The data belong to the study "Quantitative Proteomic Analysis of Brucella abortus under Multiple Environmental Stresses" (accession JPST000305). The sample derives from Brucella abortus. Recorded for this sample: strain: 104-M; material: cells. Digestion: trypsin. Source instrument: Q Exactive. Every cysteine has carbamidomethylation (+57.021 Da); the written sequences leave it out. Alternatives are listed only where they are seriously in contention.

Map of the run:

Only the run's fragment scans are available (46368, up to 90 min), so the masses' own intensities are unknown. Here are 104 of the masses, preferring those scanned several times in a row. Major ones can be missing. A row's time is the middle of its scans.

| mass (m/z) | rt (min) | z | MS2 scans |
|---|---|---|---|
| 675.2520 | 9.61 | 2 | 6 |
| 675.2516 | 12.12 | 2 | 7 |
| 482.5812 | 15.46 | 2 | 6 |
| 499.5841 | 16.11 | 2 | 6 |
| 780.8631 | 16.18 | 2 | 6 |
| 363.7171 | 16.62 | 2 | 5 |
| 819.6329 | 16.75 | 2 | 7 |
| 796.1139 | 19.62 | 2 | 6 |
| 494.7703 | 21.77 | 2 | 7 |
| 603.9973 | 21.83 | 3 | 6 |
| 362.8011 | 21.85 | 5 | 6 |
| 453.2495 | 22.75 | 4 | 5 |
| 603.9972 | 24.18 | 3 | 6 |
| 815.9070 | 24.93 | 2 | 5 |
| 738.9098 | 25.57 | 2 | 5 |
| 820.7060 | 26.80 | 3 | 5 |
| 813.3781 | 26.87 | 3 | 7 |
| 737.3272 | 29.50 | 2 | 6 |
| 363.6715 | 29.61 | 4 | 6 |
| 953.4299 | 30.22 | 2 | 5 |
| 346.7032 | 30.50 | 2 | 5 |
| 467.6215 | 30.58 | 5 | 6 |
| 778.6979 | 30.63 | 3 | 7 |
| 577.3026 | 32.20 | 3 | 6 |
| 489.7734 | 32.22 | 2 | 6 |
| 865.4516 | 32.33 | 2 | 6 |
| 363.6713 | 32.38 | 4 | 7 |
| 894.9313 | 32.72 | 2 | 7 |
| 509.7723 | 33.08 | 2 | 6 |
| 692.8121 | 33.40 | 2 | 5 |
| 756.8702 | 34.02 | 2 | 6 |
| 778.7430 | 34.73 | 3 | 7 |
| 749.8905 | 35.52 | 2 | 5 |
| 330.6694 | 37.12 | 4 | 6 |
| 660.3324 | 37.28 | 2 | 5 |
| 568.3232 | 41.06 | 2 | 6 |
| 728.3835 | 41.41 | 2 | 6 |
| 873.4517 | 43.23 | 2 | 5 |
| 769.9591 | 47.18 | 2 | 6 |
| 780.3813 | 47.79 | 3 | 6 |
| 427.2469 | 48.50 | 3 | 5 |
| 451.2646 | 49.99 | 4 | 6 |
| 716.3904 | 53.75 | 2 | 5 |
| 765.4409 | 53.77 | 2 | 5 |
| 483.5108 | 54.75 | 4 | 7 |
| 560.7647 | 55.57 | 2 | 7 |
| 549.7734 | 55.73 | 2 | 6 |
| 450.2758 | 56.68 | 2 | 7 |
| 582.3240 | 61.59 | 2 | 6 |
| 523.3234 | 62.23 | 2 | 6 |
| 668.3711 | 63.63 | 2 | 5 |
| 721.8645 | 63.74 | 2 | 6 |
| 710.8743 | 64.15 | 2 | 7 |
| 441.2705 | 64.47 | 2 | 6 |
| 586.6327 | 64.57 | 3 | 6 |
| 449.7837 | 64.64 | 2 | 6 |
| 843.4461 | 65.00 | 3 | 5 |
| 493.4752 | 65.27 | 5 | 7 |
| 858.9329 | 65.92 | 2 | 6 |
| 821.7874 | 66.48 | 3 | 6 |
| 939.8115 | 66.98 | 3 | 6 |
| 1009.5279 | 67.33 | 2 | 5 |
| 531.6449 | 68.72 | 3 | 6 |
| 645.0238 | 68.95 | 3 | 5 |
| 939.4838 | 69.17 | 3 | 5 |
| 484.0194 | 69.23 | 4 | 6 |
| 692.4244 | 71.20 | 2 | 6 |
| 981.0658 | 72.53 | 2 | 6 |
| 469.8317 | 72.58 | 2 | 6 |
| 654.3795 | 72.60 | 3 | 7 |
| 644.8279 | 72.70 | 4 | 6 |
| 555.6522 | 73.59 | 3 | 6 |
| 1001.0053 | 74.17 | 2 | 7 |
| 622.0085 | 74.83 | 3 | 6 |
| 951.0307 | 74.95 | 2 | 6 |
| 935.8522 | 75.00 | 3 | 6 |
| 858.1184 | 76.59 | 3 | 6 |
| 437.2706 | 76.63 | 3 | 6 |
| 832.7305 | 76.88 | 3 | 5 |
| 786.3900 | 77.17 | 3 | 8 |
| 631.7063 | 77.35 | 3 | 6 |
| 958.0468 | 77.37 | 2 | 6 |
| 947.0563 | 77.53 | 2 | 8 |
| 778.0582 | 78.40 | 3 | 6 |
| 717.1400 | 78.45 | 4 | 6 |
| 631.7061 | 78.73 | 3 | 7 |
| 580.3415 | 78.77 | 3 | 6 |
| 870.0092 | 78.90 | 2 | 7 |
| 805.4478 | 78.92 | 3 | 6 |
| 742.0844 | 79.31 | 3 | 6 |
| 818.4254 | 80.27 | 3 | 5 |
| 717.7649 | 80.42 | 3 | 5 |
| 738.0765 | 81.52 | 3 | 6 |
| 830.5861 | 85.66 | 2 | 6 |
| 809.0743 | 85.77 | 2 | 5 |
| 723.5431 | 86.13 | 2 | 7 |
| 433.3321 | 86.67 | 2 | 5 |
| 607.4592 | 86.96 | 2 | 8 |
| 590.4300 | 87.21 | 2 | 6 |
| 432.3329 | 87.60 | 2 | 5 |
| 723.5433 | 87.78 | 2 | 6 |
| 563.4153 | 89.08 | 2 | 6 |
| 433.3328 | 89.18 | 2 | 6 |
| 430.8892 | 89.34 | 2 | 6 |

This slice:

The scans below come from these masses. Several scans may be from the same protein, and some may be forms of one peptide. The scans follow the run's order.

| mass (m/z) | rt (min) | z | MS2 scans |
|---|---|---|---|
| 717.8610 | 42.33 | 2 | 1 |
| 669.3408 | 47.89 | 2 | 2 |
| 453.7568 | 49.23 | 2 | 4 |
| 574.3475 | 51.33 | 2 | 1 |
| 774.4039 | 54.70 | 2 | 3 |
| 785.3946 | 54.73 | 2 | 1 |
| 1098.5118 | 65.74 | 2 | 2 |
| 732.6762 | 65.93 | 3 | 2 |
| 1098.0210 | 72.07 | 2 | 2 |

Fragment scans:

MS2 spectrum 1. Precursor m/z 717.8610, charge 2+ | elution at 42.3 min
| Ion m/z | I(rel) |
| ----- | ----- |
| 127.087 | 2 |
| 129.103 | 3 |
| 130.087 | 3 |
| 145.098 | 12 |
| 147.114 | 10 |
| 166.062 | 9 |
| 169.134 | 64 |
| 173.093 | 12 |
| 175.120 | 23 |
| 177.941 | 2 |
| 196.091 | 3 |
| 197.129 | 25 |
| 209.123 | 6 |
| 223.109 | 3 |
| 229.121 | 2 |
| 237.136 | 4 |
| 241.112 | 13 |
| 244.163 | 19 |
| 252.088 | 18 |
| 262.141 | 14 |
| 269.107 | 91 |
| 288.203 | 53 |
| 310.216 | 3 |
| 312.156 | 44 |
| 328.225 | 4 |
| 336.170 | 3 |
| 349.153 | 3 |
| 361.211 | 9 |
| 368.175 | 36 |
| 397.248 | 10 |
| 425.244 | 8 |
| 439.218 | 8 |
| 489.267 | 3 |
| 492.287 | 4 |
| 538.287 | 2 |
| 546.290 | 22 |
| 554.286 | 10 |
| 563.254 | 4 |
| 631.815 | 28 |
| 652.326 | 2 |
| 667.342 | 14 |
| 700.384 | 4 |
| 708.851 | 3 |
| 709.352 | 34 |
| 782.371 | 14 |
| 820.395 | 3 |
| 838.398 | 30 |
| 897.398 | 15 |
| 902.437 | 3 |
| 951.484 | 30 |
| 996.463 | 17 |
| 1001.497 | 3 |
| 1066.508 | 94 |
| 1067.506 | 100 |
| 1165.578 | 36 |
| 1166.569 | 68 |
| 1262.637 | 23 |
Fragment annotation:
m/z 129.103: y1-H2O
m/z 130.087: y1-NH3
m/z 145.098: a2
m/z 147.114: y1
m/z 173.093: b2
m/z 262.141: y2
m/z 312.156: int(PVD)
m/z 349.153: int(YGQ)
m/z 361.211: y3
m/z 425.244: int(PVDL)
m/z 489.267: y4
m/z 546.290: y5
m/z 554.286: int(PVDLE)
m/z 631.815: y11 2+
m/z 708.851: precursor-H2O 2+
m/z 709.352: y6
m/z 820.395: y7-H2O
m/z 838.398: y7
m/z 951.484: y8
m/z 1066.508: y9
m/z 1067.506: y9 isotope
m/z 1165.578: y10
m/z 1262.637: y11
Best candidate: ATPVDLEYGQVDK - high, 99%
Protein: Transcription termination/antitermination protein NusG (nusG, Q57CP3)

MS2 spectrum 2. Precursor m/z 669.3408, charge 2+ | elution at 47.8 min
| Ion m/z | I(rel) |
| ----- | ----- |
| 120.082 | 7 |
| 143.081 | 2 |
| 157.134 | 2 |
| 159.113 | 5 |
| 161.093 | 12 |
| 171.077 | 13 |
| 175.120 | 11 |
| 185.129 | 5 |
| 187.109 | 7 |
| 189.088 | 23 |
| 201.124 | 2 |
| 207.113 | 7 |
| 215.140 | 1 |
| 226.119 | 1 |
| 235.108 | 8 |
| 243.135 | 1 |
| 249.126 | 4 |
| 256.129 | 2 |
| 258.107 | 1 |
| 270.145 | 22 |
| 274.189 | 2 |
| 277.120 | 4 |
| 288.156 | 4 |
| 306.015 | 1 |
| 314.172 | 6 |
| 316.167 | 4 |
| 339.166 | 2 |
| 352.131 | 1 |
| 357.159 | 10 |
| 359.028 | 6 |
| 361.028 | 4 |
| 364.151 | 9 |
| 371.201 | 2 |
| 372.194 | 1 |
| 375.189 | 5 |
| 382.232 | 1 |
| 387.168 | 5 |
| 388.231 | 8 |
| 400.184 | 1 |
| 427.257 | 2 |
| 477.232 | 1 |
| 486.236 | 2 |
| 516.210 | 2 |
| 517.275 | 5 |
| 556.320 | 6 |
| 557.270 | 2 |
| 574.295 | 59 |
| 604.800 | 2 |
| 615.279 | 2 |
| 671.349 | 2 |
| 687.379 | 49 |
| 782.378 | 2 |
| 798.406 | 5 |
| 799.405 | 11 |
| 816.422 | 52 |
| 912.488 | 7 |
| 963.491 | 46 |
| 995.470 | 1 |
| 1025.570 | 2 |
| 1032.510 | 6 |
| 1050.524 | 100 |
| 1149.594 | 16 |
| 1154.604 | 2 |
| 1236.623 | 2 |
Fragment annotation:
m/z 120.082: imm. F
m/z 159.113: int(SV-CO)
m/z 161.093: a2
m/z 171.077: b2-H2O
m/z 175.120: y1
m/z 187.109: int(SV)
m/z 189.088: b2
m/z 207.113: int(SF-CO)
m/z 215.140: int(EI-CO)
m/z 235.108: int(SF)
m/z 243.135: int(EI)
m/z 249.126: int(FE-CO)
m/z 270.145: b3-H2O
m/z 274.189: y2
m/z 277.120: int(FE)
m/z 288.156: b3
m/z 364.151: int(SFE)
m/z 371.201: y3-NH3
m/z 375.189: b4
m/z 388.231: y3
m/z 400.184: int(GENV)
m/z 477.232: int(SFEI)
m/z 517.275: y4
m/z 557.270: y5-NH3
m/z 574.295: y5
m/z 687.379: y6
m/z 798.406: y7-H2O
m/z 816.422: y7
m/z 963.491: y8
m/z 1032.510: y9-H2O
m/z 1050.524: y9
m/z 1149.594: y10
m/z 1236.623: y11
Best candidate: TSVSFEIGENVR - high, 99%
Protein: Transcription termination/antitermination protein NusG (nusG, Q57CP3)

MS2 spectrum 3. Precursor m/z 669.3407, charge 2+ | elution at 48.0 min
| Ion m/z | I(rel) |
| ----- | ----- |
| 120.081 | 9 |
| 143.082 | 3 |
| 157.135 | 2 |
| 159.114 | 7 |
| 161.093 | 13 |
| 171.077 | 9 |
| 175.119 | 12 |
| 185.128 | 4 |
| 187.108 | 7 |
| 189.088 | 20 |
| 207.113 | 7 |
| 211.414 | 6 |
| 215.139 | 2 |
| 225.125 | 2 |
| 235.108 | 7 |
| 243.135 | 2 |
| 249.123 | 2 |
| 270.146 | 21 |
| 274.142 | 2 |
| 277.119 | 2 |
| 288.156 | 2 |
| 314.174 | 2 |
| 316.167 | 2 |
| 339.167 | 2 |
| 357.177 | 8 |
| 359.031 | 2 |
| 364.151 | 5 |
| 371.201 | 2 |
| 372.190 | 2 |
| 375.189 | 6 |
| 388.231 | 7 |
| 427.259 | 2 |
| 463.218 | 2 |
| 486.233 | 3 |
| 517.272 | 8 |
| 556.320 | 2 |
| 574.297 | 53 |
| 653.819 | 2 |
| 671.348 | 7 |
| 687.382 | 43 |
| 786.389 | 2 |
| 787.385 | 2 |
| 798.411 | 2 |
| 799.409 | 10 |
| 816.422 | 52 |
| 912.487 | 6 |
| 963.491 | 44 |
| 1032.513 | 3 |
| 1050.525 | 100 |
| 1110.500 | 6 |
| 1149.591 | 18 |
Same precursor as scan 2 and at about the same time. The peaks in common include scan 2's y3, y4, y5, y6, y7, y8, y9 and y10.
Fragment annotation:
m/z 120.081: imm. F
m/z 159.114: int(SV-CO)
m/z 161.093: a2
m/z 171.077: b2-H2O
m/z 175.119: y1
m/z 187.108: int(SV)
m/z 189.088: b2
m/z 207.113: int(SF-CO)
m/z 215.139: int(EI-CO)
m/z 225.125: int(EI-H2O)
m/z 235.108: int(SF)
m/z 243.135: int(EI)
m/z 249.123: int(FE-CO)
m/z 270.146: b3-H2O
m/z 274.142: int(SVS)
m/z 277.119: int(FE)
m/z 288.156: b3
m/z 357.177: b4-H2O
m/z 364.151: int(SFE)
m/z 371.201: y3-NH3
m/z 375.189: b4
m/z 388.231: y3
m/z 463.218: int(VSFE)
m/z 517.272: y4
m/z 574.297: y5
m/z 687.382: y6
m/z 798.411: y7-H2O
m/z 816.422: y7
m/z 963.491: y8
m/z 1032.513: y9-H2O
m/z 1050.525: y9
m/z 1149.591: y10
Best candidate: TSVSFEIGENVR - high, 99%
Protein: Transcription termination/antitermination protein NusG (nusG, Q57CP3)

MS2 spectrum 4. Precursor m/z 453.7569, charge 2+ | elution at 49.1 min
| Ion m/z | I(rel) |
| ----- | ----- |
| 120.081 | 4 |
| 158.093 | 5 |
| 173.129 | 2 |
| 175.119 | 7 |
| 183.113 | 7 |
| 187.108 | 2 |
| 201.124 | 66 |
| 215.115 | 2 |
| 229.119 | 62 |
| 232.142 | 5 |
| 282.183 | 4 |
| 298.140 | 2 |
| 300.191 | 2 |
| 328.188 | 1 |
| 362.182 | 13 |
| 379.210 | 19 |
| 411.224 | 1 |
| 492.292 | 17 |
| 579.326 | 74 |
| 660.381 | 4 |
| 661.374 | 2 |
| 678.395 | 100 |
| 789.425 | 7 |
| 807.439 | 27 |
Fragment annotation:
m/z 120.081: imm. F
m/z 158.093: y1-NH3
m/z 175.119: y1
m/z 187.108: int(VS)
m/z 201.124: a2
m/z 215.115: y2-NH3
m/z 229.119: b2
m/z 232.142: y2
m/z 300.191: a3
m/z 328.188: b3
m/z 362.182: y3-NH3
m/z 379.210: y3
m/z 492.292: y4
m/z 579.326: y5
m/z 660.381: y6-H2O
m/z 661.374: y6-NH3
m/z 678.395: y6
m/z 789.425: y7-H2O
m/z 807.439: y7
Best candidate: VEVSIFGR - high, 99%
Protein: Transcription termination/antitermination protein NusG (nusG, Q57CP3)

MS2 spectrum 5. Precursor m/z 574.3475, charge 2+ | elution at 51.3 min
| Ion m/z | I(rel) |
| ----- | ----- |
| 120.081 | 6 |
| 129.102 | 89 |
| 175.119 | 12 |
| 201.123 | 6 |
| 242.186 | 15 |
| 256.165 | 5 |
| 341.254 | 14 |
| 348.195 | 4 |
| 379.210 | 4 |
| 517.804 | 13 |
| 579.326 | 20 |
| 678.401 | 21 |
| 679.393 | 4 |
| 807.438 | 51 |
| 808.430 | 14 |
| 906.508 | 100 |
Relative to scan 4, the neutral mass is about 241.18 Da heavier. Recurring here: that scan's y1, y3, y5, y6 and y7.
Fragment annotation:
m/z 120.081: imm. F
m/z 175.119: y1
m/z 201.123: int(SI)
m/z 242.186: b2
m/z 341.254: b3
m/z 348.195: int(SIF)
m/z 379.210: y3
m/z 517.804: y9 2+
m/z 579.326: y5
m/z 678.401: y6
m/z 807.438: y7
m/z 906.508: y8
Best candidate: LKVEVSIFGR - high, 99%
Protein: Transcription termination/antitermination protein NusG (nusG, Q57CP3)

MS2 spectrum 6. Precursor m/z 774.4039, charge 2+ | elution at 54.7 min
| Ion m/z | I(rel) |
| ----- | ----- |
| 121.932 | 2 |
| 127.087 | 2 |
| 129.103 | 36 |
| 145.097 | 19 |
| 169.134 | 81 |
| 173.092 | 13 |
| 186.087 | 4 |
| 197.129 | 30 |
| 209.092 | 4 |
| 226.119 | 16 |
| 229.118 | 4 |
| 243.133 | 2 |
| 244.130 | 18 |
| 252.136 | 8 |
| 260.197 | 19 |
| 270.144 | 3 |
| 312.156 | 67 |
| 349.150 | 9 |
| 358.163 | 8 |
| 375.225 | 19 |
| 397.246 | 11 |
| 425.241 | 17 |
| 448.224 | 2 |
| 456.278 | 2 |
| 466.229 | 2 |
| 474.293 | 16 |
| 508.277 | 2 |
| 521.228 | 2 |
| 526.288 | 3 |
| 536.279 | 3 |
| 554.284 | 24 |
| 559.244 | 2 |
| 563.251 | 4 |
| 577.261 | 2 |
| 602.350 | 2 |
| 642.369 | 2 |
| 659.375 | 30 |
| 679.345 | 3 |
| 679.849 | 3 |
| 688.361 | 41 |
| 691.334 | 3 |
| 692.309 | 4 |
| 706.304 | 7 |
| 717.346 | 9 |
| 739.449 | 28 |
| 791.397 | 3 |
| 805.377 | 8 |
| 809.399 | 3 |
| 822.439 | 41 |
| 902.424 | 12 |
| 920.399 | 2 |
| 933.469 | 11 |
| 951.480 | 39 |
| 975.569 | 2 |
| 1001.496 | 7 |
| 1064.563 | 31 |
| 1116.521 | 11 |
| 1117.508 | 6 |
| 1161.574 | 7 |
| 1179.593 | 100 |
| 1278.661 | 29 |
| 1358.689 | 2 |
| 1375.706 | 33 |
Relative to scan 1, the neutral mass is about 113.09 Da heavier. The peaks in common include scan 1's b2. Shifted by that mass: that scan's y1 to 260.197 (y2 here), y2 to 375.225 (y3 here), y3 to 474.293 (y4 here), y4 to 602.350 (y5 here), y5 to 659.375 (y6 here).
Fragment annotation:
m/z 145.097: a2
m/z 169.134: int(PV-CO)
m/z 173.092: b2
m/z 186.087: int(GQ)
m/z 197.129: int(PV)
m/z 229.118: int(DL)
m/z 243.133: int(LE)
m/z 244.130: int(DK)
m/z 252.136: b3-H2O
m/z 260.197: y2
m/z 270.144: b3
m/z 312.156: int(PVD)
m/z 349.150: int(YGQ)
m/z 358.163: int(DLE)
m/z 375.225: y3
m/z 425.241: int(PVDL)
m/z 456.278: y4-H2O
m/z 466.229: b5-H2O
m/z 474.293: y4
m/z 521.228: int(DLEY)
m/z 554.284: int(PVDLE)
m/z 602.350: y5
m/z 659.375: y6
m/z 679.849: y12-NH3 2+
m/z 688.361: y12 2+
m/z 717.346: int(PVDLEY)
m/z 822.439: y7
m/z 933.469: y8-H2O
m/z 951.480: y8
m/z 1064.563: y9
m/z 1161.574: y10-H2O
m/z 1179.593: y10
m/z 1278.661: y11
m/z 1358.689: y12-NH3
m/z 1375.706: y12
Best candidate: ATPVDLEYGQVDKL - high, 99%
Protein: Transcription termination/antitermination protein NusG (nusG, Q57CP3)

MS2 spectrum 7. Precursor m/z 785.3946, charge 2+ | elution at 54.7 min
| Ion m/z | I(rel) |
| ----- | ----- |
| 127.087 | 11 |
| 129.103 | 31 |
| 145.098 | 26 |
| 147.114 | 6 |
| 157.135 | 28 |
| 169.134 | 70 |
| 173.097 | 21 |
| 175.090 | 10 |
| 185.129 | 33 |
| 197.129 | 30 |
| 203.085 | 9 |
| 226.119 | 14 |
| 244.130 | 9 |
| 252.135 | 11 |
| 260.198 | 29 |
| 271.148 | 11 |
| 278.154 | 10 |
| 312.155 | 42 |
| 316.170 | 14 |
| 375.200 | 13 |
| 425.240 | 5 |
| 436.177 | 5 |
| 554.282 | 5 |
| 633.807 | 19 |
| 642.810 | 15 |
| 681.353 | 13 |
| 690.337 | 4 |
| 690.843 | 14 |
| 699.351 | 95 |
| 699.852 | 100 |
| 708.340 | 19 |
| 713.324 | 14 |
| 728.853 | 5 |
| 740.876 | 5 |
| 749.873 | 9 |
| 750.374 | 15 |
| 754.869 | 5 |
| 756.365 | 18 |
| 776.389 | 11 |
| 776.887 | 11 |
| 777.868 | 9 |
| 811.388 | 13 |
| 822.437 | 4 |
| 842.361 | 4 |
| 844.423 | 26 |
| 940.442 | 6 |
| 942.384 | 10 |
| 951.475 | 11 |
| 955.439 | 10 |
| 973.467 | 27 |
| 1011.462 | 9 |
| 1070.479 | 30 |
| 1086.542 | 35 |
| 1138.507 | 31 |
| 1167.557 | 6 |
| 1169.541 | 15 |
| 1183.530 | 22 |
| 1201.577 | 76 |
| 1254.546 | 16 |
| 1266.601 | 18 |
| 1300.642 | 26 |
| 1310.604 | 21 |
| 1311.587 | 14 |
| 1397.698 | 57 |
Against scan 6, the neutral mass is about 21.98 Da heavier. Recurring here: scan 6's y2. Shifted by that mass: that scan's y6 to 681.353, y7 to 844.423, y8 to 973.467, y9 to 1086.542, y10 to 1201.577.
Fragment annotation:
m/z 145.098: a2
m/z 252.135: b3-H2O
m/z 260.198: y2
m/z 312.155: int(PVD)
m/z 425.240: int(PVDL)
m/z 554.282: int(PVDLE)
m/z 681.353: y6
m/z 690.337: y12-H2O 2+
m/z 690.843: y12-NH3 2+
m/z 699.351: y12 2+
m/z 699.852: y12 2+ isotope
m/z 740.876: y13-H2O 2+
m/z 749.873: y13 2+
m/z 750.374: y13 2+ isotope
m/z 776.389: precursor-H2O 2+
m/z 776.887: precursor-NH3 2+
m/z 844.423: y7
m/z 955.439: y8-H2O
m/z 973.467: y8
m/z 1086.542: y9
m/z 1201.577: y10
m/z 1300.642: y11
m/z 1310.604: b12
m/z 1397.698: y12
Best candidate: ATPVDLEYGQVDKL with a sodium ion in place of a proton (+21.982 Da) (unlocalised) - fairly high, 90%
Protein: Transcription termination/antitermination protein NusG (nusG, Q57CP3)

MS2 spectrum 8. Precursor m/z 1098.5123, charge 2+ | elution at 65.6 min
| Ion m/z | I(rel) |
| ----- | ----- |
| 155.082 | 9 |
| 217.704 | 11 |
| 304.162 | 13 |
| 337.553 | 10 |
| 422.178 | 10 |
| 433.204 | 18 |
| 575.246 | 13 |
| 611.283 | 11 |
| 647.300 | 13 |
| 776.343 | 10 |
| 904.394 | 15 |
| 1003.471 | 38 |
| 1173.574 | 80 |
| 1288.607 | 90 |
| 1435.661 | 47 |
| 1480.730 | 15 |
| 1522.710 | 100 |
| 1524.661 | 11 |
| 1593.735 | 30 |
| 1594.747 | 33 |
Fragment annotation:
m/z 155.082: int(GP)
m/z 304.162: y2
m/z 433.204: y3
m/z 647.300: y5
m/z 776.343: y6
m/z 904.394: y7
m/z 1003.471: y8
m/z 1173.574: y10
m/z 1288.607: y11
m/z 1435.661: y12
m/z 1522.710: y13
m/z 1593.735: y14
m/z 1594.747: y14 isotope
Best candidate: VSDGPFASFN(deam)GIVQEVDEER - high, 99%
Protein: Transcription termination/antitermination protein NusG (nusG, Q57CP3)

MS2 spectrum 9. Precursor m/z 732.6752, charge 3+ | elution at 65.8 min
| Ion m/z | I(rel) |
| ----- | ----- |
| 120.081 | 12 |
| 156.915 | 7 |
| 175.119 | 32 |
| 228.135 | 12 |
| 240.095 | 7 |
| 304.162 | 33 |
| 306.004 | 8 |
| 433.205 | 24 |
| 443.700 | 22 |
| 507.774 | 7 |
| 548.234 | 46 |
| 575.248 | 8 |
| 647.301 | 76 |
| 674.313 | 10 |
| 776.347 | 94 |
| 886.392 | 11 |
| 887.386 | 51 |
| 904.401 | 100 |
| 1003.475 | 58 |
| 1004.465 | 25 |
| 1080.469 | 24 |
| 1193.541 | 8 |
The same neutral mass as scan 8, at another charge and at about the same time. Shared peaks include that scan's y2, y3, y5, y6, y7 and y8.
Fragment annotation:
m/z 120.081: imm. F
m/z 175.119: y1
m/z 228.135: int(VQ)
m/z 304.162: y2
m/z 433.205: y3
m/z 443.700: y7-H2O 2+
m/z 548.234: y4
m/z 647.301: y5
m/z 674.313: b7
m/z 776.347: y6
m/z 886.392: y7-H2O
m/z 887.386: y7-NH3
m/z 904.401: y7
m/z 1003.475: y8
m/z 1080.469: b11
m/z 1193.541: b12
Best candidate: VSDGPFASFN(deam)GIVQEVDEER - fairly high, 90%
Protein: Transcription termination/antitermination protein NusG (nusG, Q57CP3)

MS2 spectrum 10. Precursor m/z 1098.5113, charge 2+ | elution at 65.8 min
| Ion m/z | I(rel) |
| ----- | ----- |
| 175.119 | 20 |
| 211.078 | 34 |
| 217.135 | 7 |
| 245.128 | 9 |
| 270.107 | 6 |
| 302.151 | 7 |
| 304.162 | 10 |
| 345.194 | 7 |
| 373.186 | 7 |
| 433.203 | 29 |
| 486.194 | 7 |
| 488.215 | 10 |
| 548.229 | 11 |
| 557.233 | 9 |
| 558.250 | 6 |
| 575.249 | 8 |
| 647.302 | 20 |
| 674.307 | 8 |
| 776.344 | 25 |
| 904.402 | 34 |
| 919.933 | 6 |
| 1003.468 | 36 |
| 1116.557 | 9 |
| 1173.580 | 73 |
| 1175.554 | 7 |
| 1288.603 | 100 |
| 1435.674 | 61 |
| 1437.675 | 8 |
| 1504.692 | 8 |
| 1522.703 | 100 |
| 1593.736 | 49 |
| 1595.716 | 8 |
Same precursor as scan 8 and at about the same time. The peaks in common include that scan's y6, y7, y8, y10, y11, y12, y13 and y14.
Fragment annotation:
m/z 175.119: y1
m/z 217.135: int(PF-CO)
m/z 245.128: int(PF)
m/z 270.107: int(DGP)
m/z 302.151: int(GPF)
m/z 304.162: y2
m/z 373.186: int(GPFA)
m/z 433.203: y3
m/z 548.229: y4
m/z 647.302: y5
m/z 674.307: b7
m/z 776.344: y6
m/z 904.402: y7
m/z 1003.468: y8
m/z 1116.557: y9
m/z 1173.580: y10
m/z 1175.554: b12-H2O
m/z 1288.603: y11
m/z 1435.674: y12
m/z 1504.692: y13-H2O
m/z 1522.703: y13
m/z 1593.736: y14
Best candidate: VSDGPFASFN(deam)GIVQEVDEER - high, 99%
Protein: Transcription termination/antitermination protein NusG (nusG, Q57CP3)

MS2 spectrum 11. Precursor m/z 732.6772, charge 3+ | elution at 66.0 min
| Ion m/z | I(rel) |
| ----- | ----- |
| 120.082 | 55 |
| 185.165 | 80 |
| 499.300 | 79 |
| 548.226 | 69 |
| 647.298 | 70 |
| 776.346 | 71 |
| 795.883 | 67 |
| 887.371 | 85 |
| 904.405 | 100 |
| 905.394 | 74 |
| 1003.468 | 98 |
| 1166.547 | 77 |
Same neutral mass as scan 8, at another charge and at about the same time. Recurring here: scan 8's y5, y6, y7 and y8.
Fragment annotation:
m/z 120.082: imm. F
m/z 548.226: y4
m/z 647.298: y5
m/z 776.346: y6
m/z 887.371: y7-NH3
m/z 904.405: y7
m/z 1003.468: y8
Best candidate: VSDGPFASFN(deam)GIVQEVDEER - fairly high, 90%
Protein: Transcription termination/antitermination protein NusG (nusG, Q57CP3)

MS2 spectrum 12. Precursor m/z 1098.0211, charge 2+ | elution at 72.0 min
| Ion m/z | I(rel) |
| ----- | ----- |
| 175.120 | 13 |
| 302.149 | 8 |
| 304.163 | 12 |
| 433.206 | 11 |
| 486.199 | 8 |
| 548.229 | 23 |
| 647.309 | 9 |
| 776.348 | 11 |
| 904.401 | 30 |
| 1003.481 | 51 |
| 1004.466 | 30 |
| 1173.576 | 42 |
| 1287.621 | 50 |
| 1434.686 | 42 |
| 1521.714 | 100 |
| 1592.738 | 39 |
Against scan 9, the neutral mass is about 0.98 Da lighter. Recurring here: that scan's y1, y2, y3, y4, y5, y6, y7 and y8.
Fragment annotation:
m/z 175.120: y1
m/z 302.149: int(GPF)
m/z 304.163: y2
m/z 433.206: y3
m/z 548.229: y4
m/z 647.309: y5
m/z 776.348: y6
m/z 904.401: y7
m/z 1003.481: y8
m/z 1004.466: b10-H2O
m/z 1173.576: y10
m/z 1287.621: y11
m/z 1434.686: y12
m/z 1521.714: y13
m/z 1592.738: y14
Best candidate: VSDGPFASFNGIVQEVDEER - high, 99%
Protein: Transcription termination/antitermination protein NusG (nusG, Q57CP3)

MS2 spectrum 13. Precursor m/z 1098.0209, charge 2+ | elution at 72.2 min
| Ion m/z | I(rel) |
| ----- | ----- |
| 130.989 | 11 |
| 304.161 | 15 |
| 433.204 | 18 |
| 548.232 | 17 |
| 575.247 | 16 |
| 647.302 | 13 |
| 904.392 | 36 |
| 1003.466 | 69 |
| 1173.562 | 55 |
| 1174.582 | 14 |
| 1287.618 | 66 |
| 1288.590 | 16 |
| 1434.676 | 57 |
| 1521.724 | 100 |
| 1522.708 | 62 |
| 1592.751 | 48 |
The same precursor as scan 12 and at about the same time. Shared peaks include scan 12's y5, y7, y8, y10, y11, y12, y13 and y14.
Fragment annotation:
m/z 304.161: y2
m/z 433.204: y3
m/z 548.232: y4
m/z 647.302: y5
m/z 904.392: y7
m/z 1003.466: y8
m/z 1173.562: y10
m/z 1287.618: y11
m/z 1434.676: y12
m/z 1521.724: y13
m/z 1592.751: y14
Best candidate: VSDGPFASFNGIVQEVDEER - high, 99%
Protein: Transcription termination/antitermination protein NusG (nusG, Q57CP3)

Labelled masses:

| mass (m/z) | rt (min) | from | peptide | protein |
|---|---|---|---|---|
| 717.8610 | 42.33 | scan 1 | ATPVDLEYGQVDK | nusG |
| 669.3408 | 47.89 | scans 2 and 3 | TSVSFEIGENVR | nusG |
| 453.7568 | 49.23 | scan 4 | VEVSIFGR | nusG |
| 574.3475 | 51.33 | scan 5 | LKVEVSIFGR | nusG |
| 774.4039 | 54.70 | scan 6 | ATPVDLEYGQVDKL | nusG |
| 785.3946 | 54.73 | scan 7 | ATPVDLEYGQVDKL plus a sodium ion in place of a proton (+21.982 Da), site not determined | nusG |
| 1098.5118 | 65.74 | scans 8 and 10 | VSDGPFASFN(deam)GIVQEVDEER | nusG |
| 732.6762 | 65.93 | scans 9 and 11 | VSDGPFASFN(deam)GIVQEVDEER | nusG |
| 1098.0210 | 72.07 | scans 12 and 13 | VSDGPFASFNGIVQEVDEER | nusG |

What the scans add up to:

- Scans 1, 2, 3, 4, 5, 6, 7, 8, 9, 10, 11, 12 and 13: 6 peptides of Transcription termination/antitermination protein NusG (nusG, Q57CP3). These scans cover residues 118-149 and 152-175 of its 175 residues.